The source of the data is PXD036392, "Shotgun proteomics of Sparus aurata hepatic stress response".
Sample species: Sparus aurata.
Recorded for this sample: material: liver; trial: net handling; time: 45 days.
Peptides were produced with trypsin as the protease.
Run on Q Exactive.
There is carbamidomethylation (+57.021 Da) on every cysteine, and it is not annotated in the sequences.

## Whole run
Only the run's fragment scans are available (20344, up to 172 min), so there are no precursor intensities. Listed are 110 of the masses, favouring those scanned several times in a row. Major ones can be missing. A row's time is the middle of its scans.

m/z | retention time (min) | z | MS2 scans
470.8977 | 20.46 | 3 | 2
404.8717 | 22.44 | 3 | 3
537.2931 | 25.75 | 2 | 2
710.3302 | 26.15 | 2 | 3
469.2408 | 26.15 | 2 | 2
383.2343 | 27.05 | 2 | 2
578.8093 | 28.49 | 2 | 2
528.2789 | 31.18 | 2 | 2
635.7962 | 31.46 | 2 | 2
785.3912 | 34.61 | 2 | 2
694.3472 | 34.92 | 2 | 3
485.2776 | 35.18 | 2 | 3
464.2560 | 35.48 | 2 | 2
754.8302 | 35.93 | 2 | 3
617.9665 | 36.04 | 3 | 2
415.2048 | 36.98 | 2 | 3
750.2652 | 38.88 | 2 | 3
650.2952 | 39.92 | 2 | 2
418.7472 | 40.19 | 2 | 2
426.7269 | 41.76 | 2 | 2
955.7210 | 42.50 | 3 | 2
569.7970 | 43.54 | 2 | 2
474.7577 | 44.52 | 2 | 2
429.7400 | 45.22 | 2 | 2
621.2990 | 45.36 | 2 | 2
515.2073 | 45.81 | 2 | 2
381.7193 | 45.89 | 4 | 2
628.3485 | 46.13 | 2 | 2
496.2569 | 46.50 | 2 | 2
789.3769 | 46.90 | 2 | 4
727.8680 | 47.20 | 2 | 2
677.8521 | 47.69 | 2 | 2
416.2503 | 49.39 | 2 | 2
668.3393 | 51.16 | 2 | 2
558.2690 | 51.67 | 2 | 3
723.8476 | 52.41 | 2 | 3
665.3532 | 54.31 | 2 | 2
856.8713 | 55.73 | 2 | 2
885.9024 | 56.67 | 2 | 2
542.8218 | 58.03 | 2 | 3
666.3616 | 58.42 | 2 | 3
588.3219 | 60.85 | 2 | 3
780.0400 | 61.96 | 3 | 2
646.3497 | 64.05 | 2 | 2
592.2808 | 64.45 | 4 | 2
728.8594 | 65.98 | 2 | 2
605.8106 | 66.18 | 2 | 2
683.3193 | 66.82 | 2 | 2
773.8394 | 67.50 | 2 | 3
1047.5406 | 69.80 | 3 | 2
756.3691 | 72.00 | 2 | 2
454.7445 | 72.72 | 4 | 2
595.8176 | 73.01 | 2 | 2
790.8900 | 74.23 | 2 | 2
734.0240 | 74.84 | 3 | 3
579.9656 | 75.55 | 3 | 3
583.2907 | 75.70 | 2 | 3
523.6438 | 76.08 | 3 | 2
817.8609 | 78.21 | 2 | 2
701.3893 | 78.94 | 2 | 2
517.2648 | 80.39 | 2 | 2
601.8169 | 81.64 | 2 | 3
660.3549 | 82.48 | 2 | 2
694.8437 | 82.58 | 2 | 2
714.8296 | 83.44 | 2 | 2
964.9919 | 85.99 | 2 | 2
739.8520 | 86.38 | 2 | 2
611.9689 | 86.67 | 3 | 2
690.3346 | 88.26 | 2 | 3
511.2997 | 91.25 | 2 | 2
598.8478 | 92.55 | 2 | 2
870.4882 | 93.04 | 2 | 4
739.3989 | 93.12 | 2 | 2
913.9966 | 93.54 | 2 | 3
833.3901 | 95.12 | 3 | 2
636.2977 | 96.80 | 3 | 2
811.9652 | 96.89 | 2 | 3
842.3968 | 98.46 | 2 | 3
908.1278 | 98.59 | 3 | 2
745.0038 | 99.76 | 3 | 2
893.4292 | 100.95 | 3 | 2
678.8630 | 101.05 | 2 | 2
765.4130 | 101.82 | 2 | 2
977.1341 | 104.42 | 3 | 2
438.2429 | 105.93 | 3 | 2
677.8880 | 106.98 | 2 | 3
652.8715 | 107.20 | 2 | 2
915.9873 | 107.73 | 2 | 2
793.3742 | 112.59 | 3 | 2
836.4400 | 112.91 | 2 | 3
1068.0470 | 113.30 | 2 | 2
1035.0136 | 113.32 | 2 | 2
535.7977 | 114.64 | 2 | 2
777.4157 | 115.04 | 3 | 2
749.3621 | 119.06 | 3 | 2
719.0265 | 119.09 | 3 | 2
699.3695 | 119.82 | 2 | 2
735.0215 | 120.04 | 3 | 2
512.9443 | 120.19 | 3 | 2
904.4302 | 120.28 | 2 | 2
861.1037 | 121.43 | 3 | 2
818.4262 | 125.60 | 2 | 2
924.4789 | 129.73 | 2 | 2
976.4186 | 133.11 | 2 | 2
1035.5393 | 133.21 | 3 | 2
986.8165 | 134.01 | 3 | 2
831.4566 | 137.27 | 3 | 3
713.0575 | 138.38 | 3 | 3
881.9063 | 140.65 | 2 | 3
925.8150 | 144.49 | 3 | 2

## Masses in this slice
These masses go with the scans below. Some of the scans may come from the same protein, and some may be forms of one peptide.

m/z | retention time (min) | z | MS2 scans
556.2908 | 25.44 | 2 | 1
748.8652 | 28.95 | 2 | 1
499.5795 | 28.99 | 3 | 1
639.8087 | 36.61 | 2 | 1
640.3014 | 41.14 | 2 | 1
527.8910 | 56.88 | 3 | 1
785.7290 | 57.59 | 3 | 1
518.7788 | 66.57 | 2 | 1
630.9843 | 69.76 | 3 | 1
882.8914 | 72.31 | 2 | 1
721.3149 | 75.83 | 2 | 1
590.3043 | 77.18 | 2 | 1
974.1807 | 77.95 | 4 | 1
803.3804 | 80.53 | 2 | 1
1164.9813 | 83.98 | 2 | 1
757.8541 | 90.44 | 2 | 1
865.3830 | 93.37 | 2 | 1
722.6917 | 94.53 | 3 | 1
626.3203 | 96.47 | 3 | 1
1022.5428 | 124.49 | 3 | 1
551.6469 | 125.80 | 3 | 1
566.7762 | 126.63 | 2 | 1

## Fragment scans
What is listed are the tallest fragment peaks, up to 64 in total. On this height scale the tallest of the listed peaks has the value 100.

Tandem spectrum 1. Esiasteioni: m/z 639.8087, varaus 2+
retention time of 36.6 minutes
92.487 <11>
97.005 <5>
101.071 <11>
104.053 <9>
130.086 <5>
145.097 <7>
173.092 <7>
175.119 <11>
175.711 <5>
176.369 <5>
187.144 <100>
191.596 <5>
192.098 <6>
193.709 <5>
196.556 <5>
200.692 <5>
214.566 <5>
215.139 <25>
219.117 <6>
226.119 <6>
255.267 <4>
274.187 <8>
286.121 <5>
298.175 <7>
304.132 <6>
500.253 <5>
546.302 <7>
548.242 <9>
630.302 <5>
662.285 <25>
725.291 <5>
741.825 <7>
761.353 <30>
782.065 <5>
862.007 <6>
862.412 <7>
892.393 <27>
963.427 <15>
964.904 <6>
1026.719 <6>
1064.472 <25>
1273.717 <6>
First choice: TITAMVNSNGDR
Estimated probability: 99%
Protein: protein-glutamine gamma-glutamyltransferase (tgm2l, A0A671VEC6)
Fragment ions: 104.05 is immonium M; 145.10 is internal TA-28; 173.09 is internal TA; 175.12 is y1; 187.14 is a2; 215.14 is b2; 286.12 is internal TAM-18; 298.18 is b3-18; 304.13 is internal TAM; 500.25 is b5-18; 548.24 is y5; 662.29 is y6; 761.35 is y7; 892.39 is y8; 963.43 is y9; 1064.47 is y10

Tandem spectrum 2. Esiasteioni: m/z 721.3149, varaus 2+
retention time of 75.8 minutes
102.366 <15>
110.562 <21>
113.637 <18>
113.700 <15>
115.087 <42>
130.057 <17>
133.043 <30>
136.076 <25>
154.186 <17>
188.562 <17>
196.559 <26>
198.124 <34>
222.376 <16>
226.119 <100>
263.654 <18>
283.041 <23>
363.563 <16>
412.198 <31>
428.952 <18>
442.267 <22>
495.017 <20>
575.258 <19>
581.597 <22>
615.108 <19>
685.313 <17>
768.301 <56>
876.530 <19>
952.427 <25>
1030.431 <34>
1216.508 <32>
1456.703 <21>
First choice: PQWYVSCADMGK
Estimated probability: 85%
Protein: Valine--tRNA ligase (VARS1, A0A671YKS2)
Fragment ions: 133.04 is immonium C(cam); 136.08 is immonium Y; 198.12 is a2; 226.12 is b2; 412.20 is b3; 575.26 is b4; 768.30 is y7; 1030.43 is y9; 1216.51 is y10

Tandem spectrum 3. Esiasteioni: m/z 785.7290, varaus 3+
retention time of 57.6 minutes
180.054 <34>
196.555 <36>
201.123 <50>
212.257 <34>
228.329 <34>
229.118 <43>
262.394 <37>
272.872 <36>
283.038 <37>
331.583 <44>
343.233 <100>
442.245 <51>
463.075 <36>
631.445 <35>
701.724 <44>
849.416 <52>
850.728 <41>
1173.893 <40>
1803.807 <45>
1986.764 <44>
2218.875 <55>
First choice: DLLTSQPTEGASTTHGSETVPVK
Estimated probability: 60%
Protein: Survival of motor neuron-related-splicing factor 30 (SMNDC1, A0A671UZZ2), if the peptide is right
Fragment ions: 201.12 is a2; 229.12 is b2; 343.23 is y3; 849.42 is y17^2

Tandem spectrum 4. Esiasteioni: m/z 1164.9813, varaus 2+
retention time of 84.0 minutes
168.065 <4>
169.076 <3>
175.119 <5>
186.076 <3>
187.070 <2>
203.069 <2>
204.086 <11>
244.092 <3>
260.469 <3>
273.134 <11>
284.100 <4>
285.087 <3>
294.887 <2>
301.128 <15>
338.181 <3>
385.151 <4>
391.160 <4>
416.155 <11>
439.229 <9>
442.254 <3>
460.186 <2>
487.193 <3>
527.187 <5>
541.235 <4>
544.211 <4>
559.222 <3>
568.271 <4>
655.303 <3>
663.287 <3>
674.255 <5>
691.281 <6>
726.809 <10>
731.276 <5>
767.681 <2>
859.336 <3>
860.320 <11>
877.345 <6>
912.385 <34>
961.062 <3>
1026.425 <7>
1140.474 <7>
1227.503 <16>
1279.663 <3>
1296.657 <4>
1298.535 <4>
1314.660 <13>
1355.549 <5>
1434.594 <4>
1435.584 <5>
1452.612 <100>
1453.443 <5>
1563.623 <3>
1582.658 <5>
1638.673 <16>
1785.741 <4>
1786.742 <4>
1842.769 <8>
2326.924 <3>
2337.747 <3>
First choice: NWDAGFGEPGASNNPCSETYR
Estimated probability: 99%
Protein: Carboxypeptidase A1 (CPA1, A0A671V097)
Fragment ions: 175.12 is y1; 187.07 is internal DA; 244.09 is internal DAG; 273.13 is a2; 284.10 is b2-17; 301.13 is b2; 338.18 is y2; 391.16 is internal DAGF; 416.16 is b3; 439.23 is y3; 487.19 is b4; 527.19 is b5-17; 541.24 is internal PGASNN; 544.21 is b5; 568.27 is y4; 655.30 is y5; 663.29 is a6; 674.26 is b6-17; 691.28 is b6; 726.81 is y13^2; 731.28 is b7-17; 859.34 is b8-18; 860.32 is b8-17; 877.35 is b8; 912.39 is y7; 1026.43 is y8; 1140.47 is y9; 1227.50 is y10; 1298.54 is y11; 1355.55 is y12; 1434.59 is y13-18; 1435.58 is y13-17; 1452.61 is y13; 1638.67 is y15; 1785.74 is y16; 1786.74 is y16 M+1; 1842.77 is y17

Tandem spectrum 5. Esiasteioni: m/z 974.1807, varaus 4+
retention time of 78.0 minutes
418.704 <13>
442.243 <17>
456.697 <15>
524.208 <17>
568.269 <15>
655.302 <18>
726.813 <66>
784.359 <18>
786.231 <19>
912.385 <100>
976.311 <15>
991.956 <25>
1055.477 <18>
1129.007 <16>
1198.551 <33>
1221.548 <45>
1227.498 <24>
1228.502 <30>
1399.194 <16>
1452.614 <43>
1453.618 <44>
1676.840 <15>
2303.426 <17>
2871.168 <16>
Relative to scan 4, this peptide measures about 1564.75 Da heavier. Recurring here: scan 4's y4, y5, y7, y10, y13 and y13^2.
First choice: KPNPGSSCVGVDPNRNWDAGFGEPGASNNPCSETYR
Estimated probability: 60%
Protein: Carboxypeptidase A1 (CPA1, A0A671V097), if the peptide is right
Fragment ions: 456.70 is y7^2; 568.27 is y4; 655.30 is y5; 726.81 is y13^2; 912.39 is y7; 1198.55 is b12; 1221.55 is b23^2; 1227.50 is y10; 1228.50 is y10 M+1; 1452.61 is y13; 1453.62 is y13 M+1

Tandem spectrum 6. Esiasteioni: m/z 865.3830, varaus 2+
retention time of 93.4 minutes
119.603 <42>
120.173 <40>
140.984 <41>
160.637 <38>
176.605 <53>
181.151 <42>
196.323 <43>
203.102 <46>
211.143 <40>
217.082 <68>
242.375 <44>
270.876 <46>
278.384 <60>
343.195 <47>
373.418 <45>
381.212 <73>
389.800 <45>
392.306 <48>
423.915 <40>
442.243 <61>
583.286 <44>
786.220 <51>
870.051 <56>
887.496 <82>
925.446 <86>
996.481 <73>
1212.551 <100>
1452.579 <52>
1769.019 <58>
First choice: ETADTDTADQVMASFK
Estimated probability: 90%
Protein: Actinin, alpha 1 (ACTN1, A0A671YBY3)
Fragment ions: 203.10 is a2; 381.21 is y3; 583.29 is y5; 925.45 is y8; 996.48 is y9; 1212.55 is y11

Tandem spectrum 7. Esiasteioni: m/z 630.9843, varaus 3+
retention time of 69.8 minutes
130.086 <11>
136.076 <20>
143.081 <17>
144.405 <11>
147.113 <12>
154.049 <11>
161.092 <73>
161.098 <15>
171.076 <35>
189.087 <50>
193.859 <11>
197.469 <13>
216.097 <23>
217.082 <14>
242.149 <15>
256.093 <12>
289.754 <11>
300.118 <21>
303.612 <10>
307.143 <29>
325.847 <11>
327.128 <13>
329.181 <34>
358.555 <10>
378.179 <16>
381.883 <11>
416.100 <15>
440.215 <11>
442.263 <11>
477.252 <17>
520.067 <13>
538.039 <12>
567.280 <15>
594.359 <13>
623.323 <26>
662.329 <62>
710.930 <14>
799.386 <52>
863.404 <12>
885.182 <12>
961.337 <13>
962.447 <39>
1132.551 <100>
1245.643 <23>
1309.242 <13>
First choice: TSESGALIGLYHGQVACK
Estimated probability: 99%
Protein: Trifunctional enzyme subunit alpha, mitochondrial (HADHA, A0A671Z208)
Fragment ions: 130.09 is y1-17; 136.08 is immonium Y; 147.11 is y1; 161.09 is a2; 171.08 is b2-18; 189.09 is b2; 216.10 is internal SGA; 217.08 is internal SE; 242.15 is internal GAL; 300.12 is b3-18; 307.14 is y2; 329.18 is internal SGAL; 378.18 is y3; 477.25 is y4; 623.32 is y11^2; 662.33 is y6; 799.39 is y7; 962.45 is y8; 1132.55 is y10; 1245.64 is y11

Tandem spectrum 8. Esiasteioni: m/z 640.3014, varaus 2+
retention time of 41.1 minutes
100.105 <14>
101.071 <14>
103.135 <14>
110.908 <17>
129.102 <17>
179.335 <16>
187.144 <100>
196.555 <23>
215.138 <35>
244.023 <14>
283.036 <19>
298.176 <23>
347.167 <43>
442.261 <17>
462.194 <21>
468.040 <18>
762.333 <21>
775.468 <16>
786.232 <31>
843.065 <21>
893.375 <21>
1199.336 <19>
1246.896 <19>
Against scan 1, the neutral mass is about 0.99 Da heavier. Shared peaks include that scan's b2. Shifted by that mass: scan 1's y7 to 762.33, y8 to 893.38.
First choice: TITAMVNSN(deam)GDR
Estimated probability: 90%
Protein: protein-glutamine gamma-glutamyltransferase (tgm2l, A0A671VEC6)
Fragment ions: 187.14 is a2; 215.14 is b2; 298.18 is b3-18; 347.17 is y3; 462.19 is y4; 762.33 is y7; 893.38 is y8

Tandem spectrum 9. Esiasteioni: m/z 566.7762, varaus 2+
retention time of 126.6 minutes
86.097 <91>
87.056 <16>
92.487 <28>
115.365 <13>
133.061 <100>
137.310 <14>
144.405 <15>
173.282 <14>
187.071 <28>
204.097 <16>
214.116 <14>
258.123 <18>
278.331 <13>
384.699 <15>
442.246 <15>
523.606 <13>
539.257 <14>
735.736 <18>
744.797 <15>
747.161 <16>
First choice: AWMDQIIAAN
Estimated probability: 90%
Protein: chymotrypsin (CTRB2, A0A671VC77)
Fragment ions: 86.10 is immonium L/I; 87.06 is immonium N; 133.06 is y1; 187.07 is y2-17; 204.10 is y2; 258.12 is b2

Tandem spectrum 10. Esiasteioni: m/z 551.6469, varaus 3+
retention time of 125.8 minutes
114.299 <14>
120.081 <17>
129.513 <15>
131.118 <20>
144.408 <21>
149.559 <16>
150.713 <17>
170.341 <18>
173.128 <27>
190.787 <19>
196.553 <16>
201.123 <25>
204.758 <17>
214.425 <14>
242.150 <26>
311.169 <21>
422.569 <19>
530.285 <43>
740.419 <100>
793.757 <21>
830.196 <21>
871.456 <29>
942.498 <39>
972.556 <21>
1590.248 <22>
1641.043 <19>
First choice: LQSIIGVAMPLFHAR
Estimated probability: 90%
Protein: Acyltransferase (mogat3a, A0A671UJE7)
Fragment ions: 120.08 is immonium F; 173.13 is internal SI-28; 201.12 is internal SI; 242.15 is b2; 311.17 is b3-18; 530.29 is y4; 740.42 is y6; 871.46 is y7; 942.50 is y8

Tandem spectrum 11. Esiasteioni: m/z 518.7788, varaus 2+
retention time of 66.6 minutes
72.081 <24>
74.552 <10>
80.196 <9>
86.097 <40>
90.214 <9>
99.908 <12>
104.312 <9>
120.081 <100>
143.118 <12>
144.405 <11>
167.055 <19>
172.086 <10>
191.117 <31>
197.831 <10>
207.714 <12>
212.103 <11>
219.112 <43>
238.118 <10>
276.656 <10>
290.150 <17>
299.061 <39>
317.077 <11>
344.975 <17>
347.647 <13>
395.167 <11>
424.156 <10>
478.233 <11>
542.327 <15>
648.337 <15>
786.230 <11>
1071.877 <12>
First choice: FAAVGIMAEK
Estimated probability: 90%
Protein: Microsomal triglyceride transfer protein (MTTP, A0A671WSY9)
Fragment ions: 72.08 is immonium V; 86.10 is immonium L/I; 120.08 is immonium F; 191.12 is a2; 219.11 is b2; 290.15 is b3; 478.23 is y4; 648.34 is y6

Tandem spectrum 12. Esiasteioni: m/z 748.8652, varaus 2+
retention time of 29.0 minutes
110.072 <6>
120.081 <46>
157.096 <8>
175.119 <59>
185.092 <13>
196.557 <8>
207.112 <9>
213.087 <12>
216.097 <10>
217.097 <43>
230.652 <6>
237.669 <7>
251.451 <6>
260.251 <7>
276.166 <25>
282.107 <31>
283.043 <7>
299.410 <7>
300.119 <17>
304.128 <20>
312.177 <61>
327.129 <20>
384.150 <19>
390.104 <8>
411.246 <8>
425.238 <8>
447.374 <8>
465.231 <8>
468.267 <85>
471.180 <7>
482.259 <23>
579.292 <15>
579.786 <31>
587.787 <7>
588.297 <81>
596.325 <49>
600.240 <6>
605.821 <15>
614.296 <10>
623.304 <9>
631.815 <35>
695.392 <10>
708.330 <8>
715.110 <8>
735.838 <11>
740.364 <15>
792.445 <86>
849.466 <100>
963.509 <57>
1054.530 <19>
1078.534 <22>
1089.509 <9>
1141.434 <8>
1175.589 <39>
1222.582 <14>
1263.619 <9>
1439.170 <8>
First choice: FSSPDNGPVQGVHR
Estimated probability: 99%
Protein: Asialoglycoprotein receptor-like 1 (LOC115581781, A0A671X8R6)
Fragment ions: 110.07 is immonium H; 120.08 is immonium F; 157.10 is internal GV; 175.12 is y1; 185.09 is internal SP; 207.11 is a2; 213.09 is internal PD; 217.10 is b2-18; 282.11 is internal SPD-18; 300.12 is internal SPD; 304.13 is b3-18; 312.18 is y2; 327.13 is internal PDN; 384.15 is internal PDNG; 411.25 is y3; 425.24 is y8^2; 468.27 is y4; 482.26 is y9^2; 579.79 is y11-17^2; 588.30 is y11^2; 596.33 is y5; 623.30 is y12-17^2; 631.82 is y12^2; 695.39 is y6; 792.45 is y7; 849.47 is y8; 963.51 is y9; 1078.53 is y10; 1175.59 is y11

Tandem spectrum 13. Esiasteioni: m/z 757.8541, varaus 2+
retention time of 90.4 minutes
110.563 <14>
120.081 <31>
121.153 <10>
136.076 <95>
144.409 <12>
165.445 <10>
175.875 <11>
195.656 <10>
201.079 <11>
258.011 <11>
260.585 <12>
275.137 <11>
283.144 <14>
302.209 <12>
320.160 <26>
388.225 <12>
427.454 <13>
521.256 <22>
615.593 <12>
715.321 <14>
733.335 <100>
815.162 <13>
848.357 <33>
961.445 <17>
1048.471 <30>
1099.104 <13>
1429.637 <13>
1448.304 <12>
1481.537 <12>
First choice: VGYFSLDPDSTADK
Estimated probability: 90%
Protein: Glutamine--tRNA ligase (QARS1, A0A671WX03)
Fragment ions: 120.08 is immonium F; 136.08 is immonium Y; 320.16 is b3; 521.26 is y5; 715.32 is y7-18; 733.34 is y7; 848.36 is y8; 961.45 is y9; 1048.47 is y10

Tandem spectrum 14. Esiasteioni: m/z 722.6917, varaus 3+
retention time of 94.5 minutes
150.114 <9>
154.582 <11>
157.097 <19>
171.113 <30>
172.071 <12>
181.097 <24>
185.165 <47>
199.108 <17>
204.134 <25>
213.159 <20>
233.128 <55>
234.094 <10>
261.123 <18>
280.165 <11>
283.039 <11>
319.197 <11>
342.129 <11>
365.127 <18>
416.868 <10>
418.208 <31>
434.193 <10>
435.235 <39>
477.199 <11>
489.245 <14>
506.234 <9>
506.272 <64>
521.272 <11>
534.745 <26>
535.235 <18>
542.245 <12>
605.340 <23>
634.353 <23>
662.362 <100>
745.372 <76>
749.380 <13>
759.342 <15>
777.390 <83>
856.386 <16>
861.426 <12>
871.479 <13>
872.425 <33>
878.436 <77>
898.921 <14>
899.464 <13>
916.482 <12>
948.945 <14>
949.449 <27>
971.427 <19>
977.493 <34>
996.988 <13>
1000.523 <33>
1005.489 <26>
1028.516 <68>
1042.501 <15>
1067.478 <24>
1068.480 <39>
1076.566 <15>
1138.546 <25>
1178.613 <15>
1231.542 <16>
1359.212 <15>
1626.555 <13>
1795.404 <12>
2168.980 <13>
First choice: GVLTGRWEEPYTDGVAPYR
Estimated probability: 99%
Protein: protein-glutamine gamma-glutamyltransferase (tgm2l, A0A671VEC6)
Fragment ions: 157.10 is b2; 418.21 is y3-17; 435.24 is y3; 477.20 is internal PYTD; 489.25 is y4-17; 506.27 is y4; 605.34 is y5; 662.36 is y6; 777.39 is y7; 878.44 is y8; 948.95 is y16^2; 949.45 is y16^2 M+1; 1000.52 is a9; 1005.49 is y17^2; 1028.52 is b9; 1138.55 is y10

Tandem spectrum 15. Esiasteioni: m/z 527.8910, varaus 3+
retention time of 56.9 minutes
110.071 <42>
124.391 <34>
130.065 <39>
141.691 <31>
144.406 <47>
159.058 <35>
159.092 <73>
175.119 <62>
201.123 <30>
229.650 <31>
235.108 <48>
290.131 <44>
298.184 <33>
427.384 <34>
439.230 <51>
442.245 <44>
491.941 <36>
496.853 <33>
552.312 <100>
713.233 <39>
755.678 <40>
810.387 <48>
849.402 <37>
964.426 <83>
First choice: MWNDADCHLTYR
Estimated probability: 90%
Protein: Asialoglycoprotein receptor-like 1 (LOC115581781, A0A671X8R6)
Fragment ions: 110.07 is immonium H; 159.09 is immonium W; 175.12 is y1; 290.13 is a2; 439.23 is y3; 552.31 is y4; 849.40 is y6; 964.43 is y7

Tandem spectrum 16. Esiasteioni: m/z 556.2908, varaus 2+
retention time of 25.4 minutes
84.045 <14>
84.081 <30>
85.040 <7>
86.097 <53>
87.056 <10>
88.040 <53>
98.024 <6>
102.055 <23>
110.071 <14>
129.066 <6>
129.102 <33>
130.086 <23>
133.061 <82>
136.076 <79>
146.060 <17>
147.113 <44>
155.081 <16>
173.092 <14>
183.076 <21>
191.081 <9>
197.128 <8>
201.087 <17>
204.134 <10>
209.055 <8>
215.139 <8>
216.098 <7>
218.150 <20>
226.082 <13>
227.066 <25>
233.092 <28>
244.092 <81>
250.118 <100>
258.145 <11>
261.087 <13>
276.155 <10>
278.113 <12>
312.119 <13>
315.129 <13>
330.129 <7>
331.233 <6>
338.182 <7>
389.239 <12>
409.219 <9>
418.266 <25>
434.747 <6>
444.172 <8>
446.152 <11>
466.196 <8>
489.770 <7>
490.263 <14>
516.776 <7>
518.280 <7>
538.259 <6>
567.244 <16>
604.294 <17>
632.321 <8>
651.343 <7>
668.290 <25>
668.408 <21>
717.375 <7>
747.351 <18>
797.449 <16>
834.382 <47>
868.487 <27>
First choice: DQAELHSLAK
Estimated probability: 99%
Protein: Carboxypeptidase A1 (CPA1, A0A671V097)
Fragment ions: 84.05 is immonium E-18; 84.08 is immonium K-17; 86.10 is immonium L/I; 88.04 is a1; 102.06 is immonium E; 110.07 is immonium H; 129.10 is y1-18; 130.09 is y1-17; 147.11 is y1; 216.10 is a2; 218.15 is y2; 226.08 is b2-18; 227.07 is b2-17; 244.09 is b2; 315.13 is b3; 331.23 is y3; 338.18 is internal LHS; 409.22 is internal HSLA; 418.27 is y4; 434.75 is y8^2; 444.17 is b4; 489.77 is y9-18^2; 490.26 is y9-17^2; 668.41 is y6; 797.45 is y7; 868.49 is y8
Another precursor seems to contribute: NYSDNELEK, 2+, precursor 556.25. Ions: 276.16 is y2; 278.11 is b2; 389.24 is y3; 518.28 is y4; 632.32 is y5; 747.35 is y6; 834.38 is y7

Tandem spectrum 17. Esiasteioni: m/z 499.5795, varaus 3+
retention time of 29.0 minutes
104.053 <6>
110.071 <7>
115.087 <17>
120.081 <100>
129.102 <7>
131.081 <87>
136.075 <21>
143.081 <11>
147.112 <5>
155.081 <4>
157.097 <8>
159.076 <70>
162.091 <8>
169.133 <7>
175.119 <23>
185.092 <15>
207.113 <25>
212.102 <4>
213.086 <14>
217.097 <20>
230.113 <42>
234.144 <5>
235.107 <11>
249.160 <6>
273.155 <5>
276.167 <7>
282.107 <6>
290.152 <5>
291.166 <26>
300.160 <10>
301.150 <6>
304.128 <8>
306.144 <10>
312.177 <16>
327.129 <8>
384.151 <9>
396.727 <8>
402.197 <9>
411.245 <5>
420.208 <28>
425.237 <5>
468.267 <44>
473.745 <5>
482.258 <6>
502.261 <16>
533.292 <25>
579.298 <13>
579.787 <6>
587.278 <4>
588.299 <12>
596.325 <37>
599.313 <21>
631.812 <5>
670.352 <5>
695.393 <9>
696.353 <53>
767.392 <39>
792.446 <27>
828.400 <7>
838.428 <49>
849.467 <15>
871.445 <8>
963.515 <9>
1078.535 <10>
The same neutral mass as scan 12, at another charge and at about the same time. Shared peaks include that scan's y7, y8, y8^2, y9, y9^2, y10, y11^2 and y12^2.
First choice: FSSPDNGPVQGVHR
Estimated probability: 99%
Protein: Asialoglycoprotein receptor-like 1 (LOC115581781, A0A671X8R6)
Fragment ions: 110.07 is immonium H; 120.08 is immonium F; 175.12 is y1; 207.11 is a2; 217.10 is b2-18; 235.11 is b2; 290.15 is y5-17^2; 304.13 is b3-18; 312.18 is y2; 327.13 is internal PDN; 384.15 is internal PDNG; 396.73 is y7^2; 411.25 is y3; 425.24 is y8^2; 468.27 is y4; 473.75 is y9-17^2; 482.26 is y9^2; 579.30 is y5-17; 579.79 is y11-17^2; 588.30 is y11^2; 596.33 is y5; 631.81 is y12^2; 695.39 is y6; 792.45 is y7; 849.47 is y8; 963.52 is y9; 1078.54 is y10
Another precursor seems to contribute: ATDRPGVMAPPETR, 3+, precursor 499.92. Ions: 276.17 is y2; 502.26 is y4; 599.31 is y5; 670.35 is y6; 828.40 is b8

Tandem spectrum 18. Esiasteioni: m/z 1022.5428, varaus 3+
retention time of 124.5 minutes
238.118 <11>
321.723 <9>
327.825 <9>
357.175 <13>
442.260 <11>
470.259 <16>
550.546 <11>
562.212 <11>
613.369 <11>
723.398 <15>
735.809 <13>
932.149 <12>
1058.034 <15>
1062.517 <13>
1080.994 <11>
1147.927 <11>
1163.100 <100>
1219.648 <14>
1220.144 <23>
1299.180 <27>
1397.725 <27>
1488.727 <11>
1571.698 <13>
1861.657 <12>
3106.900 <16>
First choice: GLTPTGTLPLGVLSGGRPSLESATVEAEEAR
Estimated probability: 60%
Protein: Serine/threonine-protein phosphatase (LOC115592682, A0A671XG56), if the peptide is right
Fragment ions: 357.18 is internal TPTG; 470.26 is b5; 723.40 is b8-18; 932.15 is y28^3; 1058.03 is y21^2; 1062.52 is y10; 1163.10 is y23^2; 1219.65 is y24^2; 1220.14 is y24^2 M+1; 1397.73 is y28^2; 1488.73 is y14

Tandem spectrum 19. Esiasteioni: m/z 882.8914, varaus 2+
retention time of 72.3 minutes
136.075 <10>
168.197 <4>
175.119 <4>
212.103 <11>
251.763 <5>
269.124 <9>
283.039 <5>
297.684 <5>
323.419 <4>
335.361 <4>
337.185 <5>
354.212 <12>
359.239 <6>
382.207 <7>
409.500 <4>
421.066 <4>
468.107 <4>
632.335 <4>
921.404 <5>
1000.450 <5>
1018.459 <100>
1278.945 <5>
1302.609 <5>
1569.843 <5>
First choice: SDYPNGIPECGTDALR
Estimated probability: 90%
Protein: Valine--tRNA ligase (VARS1, A0A671YKS2)
Fragment ions: 136.08 is immonium Y; 175.12 is y1; 212.10 is internal PN; 269.12 is internal PNG; 359.24 is y3; 382.21 is internal PNGI; 632.34 is y6; 921.40 is y8; 1000.45 is y9-18; 1018.46 is y9; 1302.61 is y12

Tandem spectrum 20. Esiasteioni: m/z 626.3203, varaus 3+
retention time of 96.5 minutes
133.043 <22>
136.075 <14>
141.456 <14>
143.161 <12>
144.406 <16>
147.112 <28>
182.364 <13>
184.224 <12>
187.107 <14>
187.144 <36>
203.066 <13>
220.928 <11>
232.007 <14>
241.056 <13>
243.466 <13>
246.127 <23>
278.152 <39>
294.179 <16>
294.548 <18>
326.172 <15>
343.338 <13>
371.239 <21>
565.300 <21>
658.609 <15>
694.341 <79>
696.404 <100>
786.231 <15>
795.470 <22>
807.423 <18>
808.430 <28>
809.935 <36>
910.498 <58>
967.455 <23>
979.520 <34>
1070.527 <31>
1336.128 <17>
First choice: TIRPLDVDCIETSVMK
Estimated probability: 99%
Protein: Pyruvate dehydrogenase E1 component subunit beta (PDHB, A0A671XX00)
Fragment ions: 133.04 is immonium C(cam); 147.11 is y1; 187.11 is internal SV; 187.14 is a2; 278.15 is y2; 326.17 is internal PLD; 371.24 is b3; 565.30 is y5; 694.34 is y6; 696.40 is b6; 795.47 is b7; 807.42 is y7; 910.50 is b8; 967.46 is y8; 1070.53 is b9

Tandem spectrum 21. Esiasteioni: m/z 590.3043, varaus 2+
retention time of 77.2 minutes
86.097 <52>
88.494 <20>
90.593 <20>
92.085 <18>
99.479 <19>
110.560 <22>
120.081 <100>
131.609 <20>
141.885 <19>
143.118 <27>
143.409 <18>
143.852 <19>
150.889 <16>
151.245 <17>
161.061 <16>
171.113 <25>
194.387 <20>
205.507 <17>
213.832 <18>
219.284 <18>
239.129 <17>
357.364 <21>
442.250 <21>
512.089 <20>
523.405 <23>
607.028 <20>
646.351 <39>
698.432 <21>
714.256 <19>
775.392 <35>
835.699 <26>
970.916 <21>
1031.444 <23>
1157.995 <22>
First choice: GLFSEGEATLR
Estimated probability: 90%
Protein: Glutamine--tRNA ligase (QARS1, A0A671WX03)
Fragment ions: 86.10 is immonium L/I; 120.08 is immonium F; 143.12 is a2; 171.11 is b2; 646.35 is y6; 775.39 is y7

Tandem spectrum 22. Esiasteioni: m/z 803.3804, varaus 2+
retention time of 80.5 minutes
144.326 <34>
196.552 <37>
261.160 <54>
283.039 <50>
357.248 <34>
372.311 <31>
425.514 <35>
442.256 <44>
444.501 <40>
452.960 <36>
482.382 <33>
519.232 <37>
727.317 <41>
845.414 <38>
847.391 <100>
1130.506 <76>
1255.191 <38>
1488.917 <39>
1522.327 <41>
First choice: LFSQPADPWGSSGEK
Estimated probability: 60%
Protein: Intersectin 1 (ITSN1, A0A671WMD2), if the peptide is right
Fragment ions: 261.16 is b2; 847.39 is y8; 1130.51 is y11

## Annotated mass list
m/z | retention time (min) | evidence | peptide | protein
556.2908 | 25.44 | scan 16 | DQAELHSLAK | CPA1
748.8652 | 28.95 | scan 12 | FSSPDNGPVQGVHR | Asialoglycoprotein receptor-like 1 (A0A671X8R6)
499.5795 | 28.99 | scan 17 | FSSPDNGPVQGVHR | Asialoglycoprotein receptor-like 1 (A0A671X8R6)
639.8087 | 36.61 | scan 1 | TITAMVNSNGDR | tgm2l
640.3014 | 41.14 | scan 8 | TITAMVNSN(deam)GDR | tgm2l
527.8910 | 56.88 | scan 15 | MWNDADCHLTYR | Asialoglycoprotein receptor-like 1 (A0A671X8R6)
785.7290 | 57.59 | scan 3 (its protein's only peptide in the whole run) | DLLTSQPTEGASTTHGSETVPVK (uncertain) | SMNDC1, if the peptide is right (rests on one peptide)
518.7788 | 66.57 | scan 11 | FAAVGIMAEK | MTTP
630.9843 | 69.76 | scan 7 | TSESGALIGLYHGQVACK | HADHA
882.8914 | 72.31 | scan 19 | SDYPNGIPECGTDALR | VARS1
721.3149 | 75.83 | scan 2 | PQWYVSCADMGK | VARS1
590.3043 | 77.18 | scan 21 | GLFSEGEATLR | QARS1
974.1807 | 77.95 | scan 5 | KPNPGSSCVGVDPNRNWDAGFGEPGASNNPCSETYR (uncertain) | CPA1, if the peptide is right
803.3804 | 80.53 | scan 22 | LFSQPADPWGSSGEK (uncertain) | ITSN1, if the peptide is right
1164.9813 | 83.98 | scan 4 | NWDAGFGEPGASNNPCSETYR | CPA1
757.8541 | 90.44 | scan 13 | VGYFSLDPDSTADK | QARS1
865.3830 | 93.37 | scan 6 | ETADTDTADQVMASFK | ACTN1
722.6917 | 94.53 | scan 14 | GVLTGRWEEPYTDGVAPYR | tgm2l
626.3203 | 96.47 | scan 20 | TIRPLDVDCIETSVMK | PDHB
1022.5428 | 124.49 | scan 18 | GLTPTGTLPLGVLSGGRPSLESATVEAEEAR (uncertain) | Serine/threonine-protein phosphatase (A0A671XG56), if the peptide is right
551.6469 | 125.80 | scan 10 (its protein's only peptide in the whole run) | LQSIIGVAMPLFHAR | mogat3a (rests on one peptide)
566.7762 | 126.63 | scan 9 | AWMDQIIAAN | CTRB2

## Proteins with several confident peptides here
- Scans 1, 8 and 14: 2 peptides of protein-glutamine gamma-glutamyltransferase (tgm2l, A0A671VEC6). These scans cover residues 284-314 of its 760 residues.
- Scans 2 and 19: 2 peptides of Valine--tRNA ligase (VARS1, A0A671YKS2). These scans cover residues 683-694 and 915-930 of its 1277 residues.
- Scans 4 and 16: 2 peptides of Carboxypeptidase A1 (CPA1, A0A671V097). These scans cover residues 269-289 and 338-347 of its 432 residues. Scan 5 may belong here too.
- Scans 12, 15 and 17: 2 peptides of Asialoglycoprotein receptor-like 1 (LOC115581781, A0A671X8R6). These scans cover residues 25-38 and 236-247 of its 254 residues.
- Scans 13 and 21: 2 peptides of Glutamine--tRNA ligase (QARS1, A0A671WX03). These scans cover residues 392-402 and 745-758 of its 774 residues.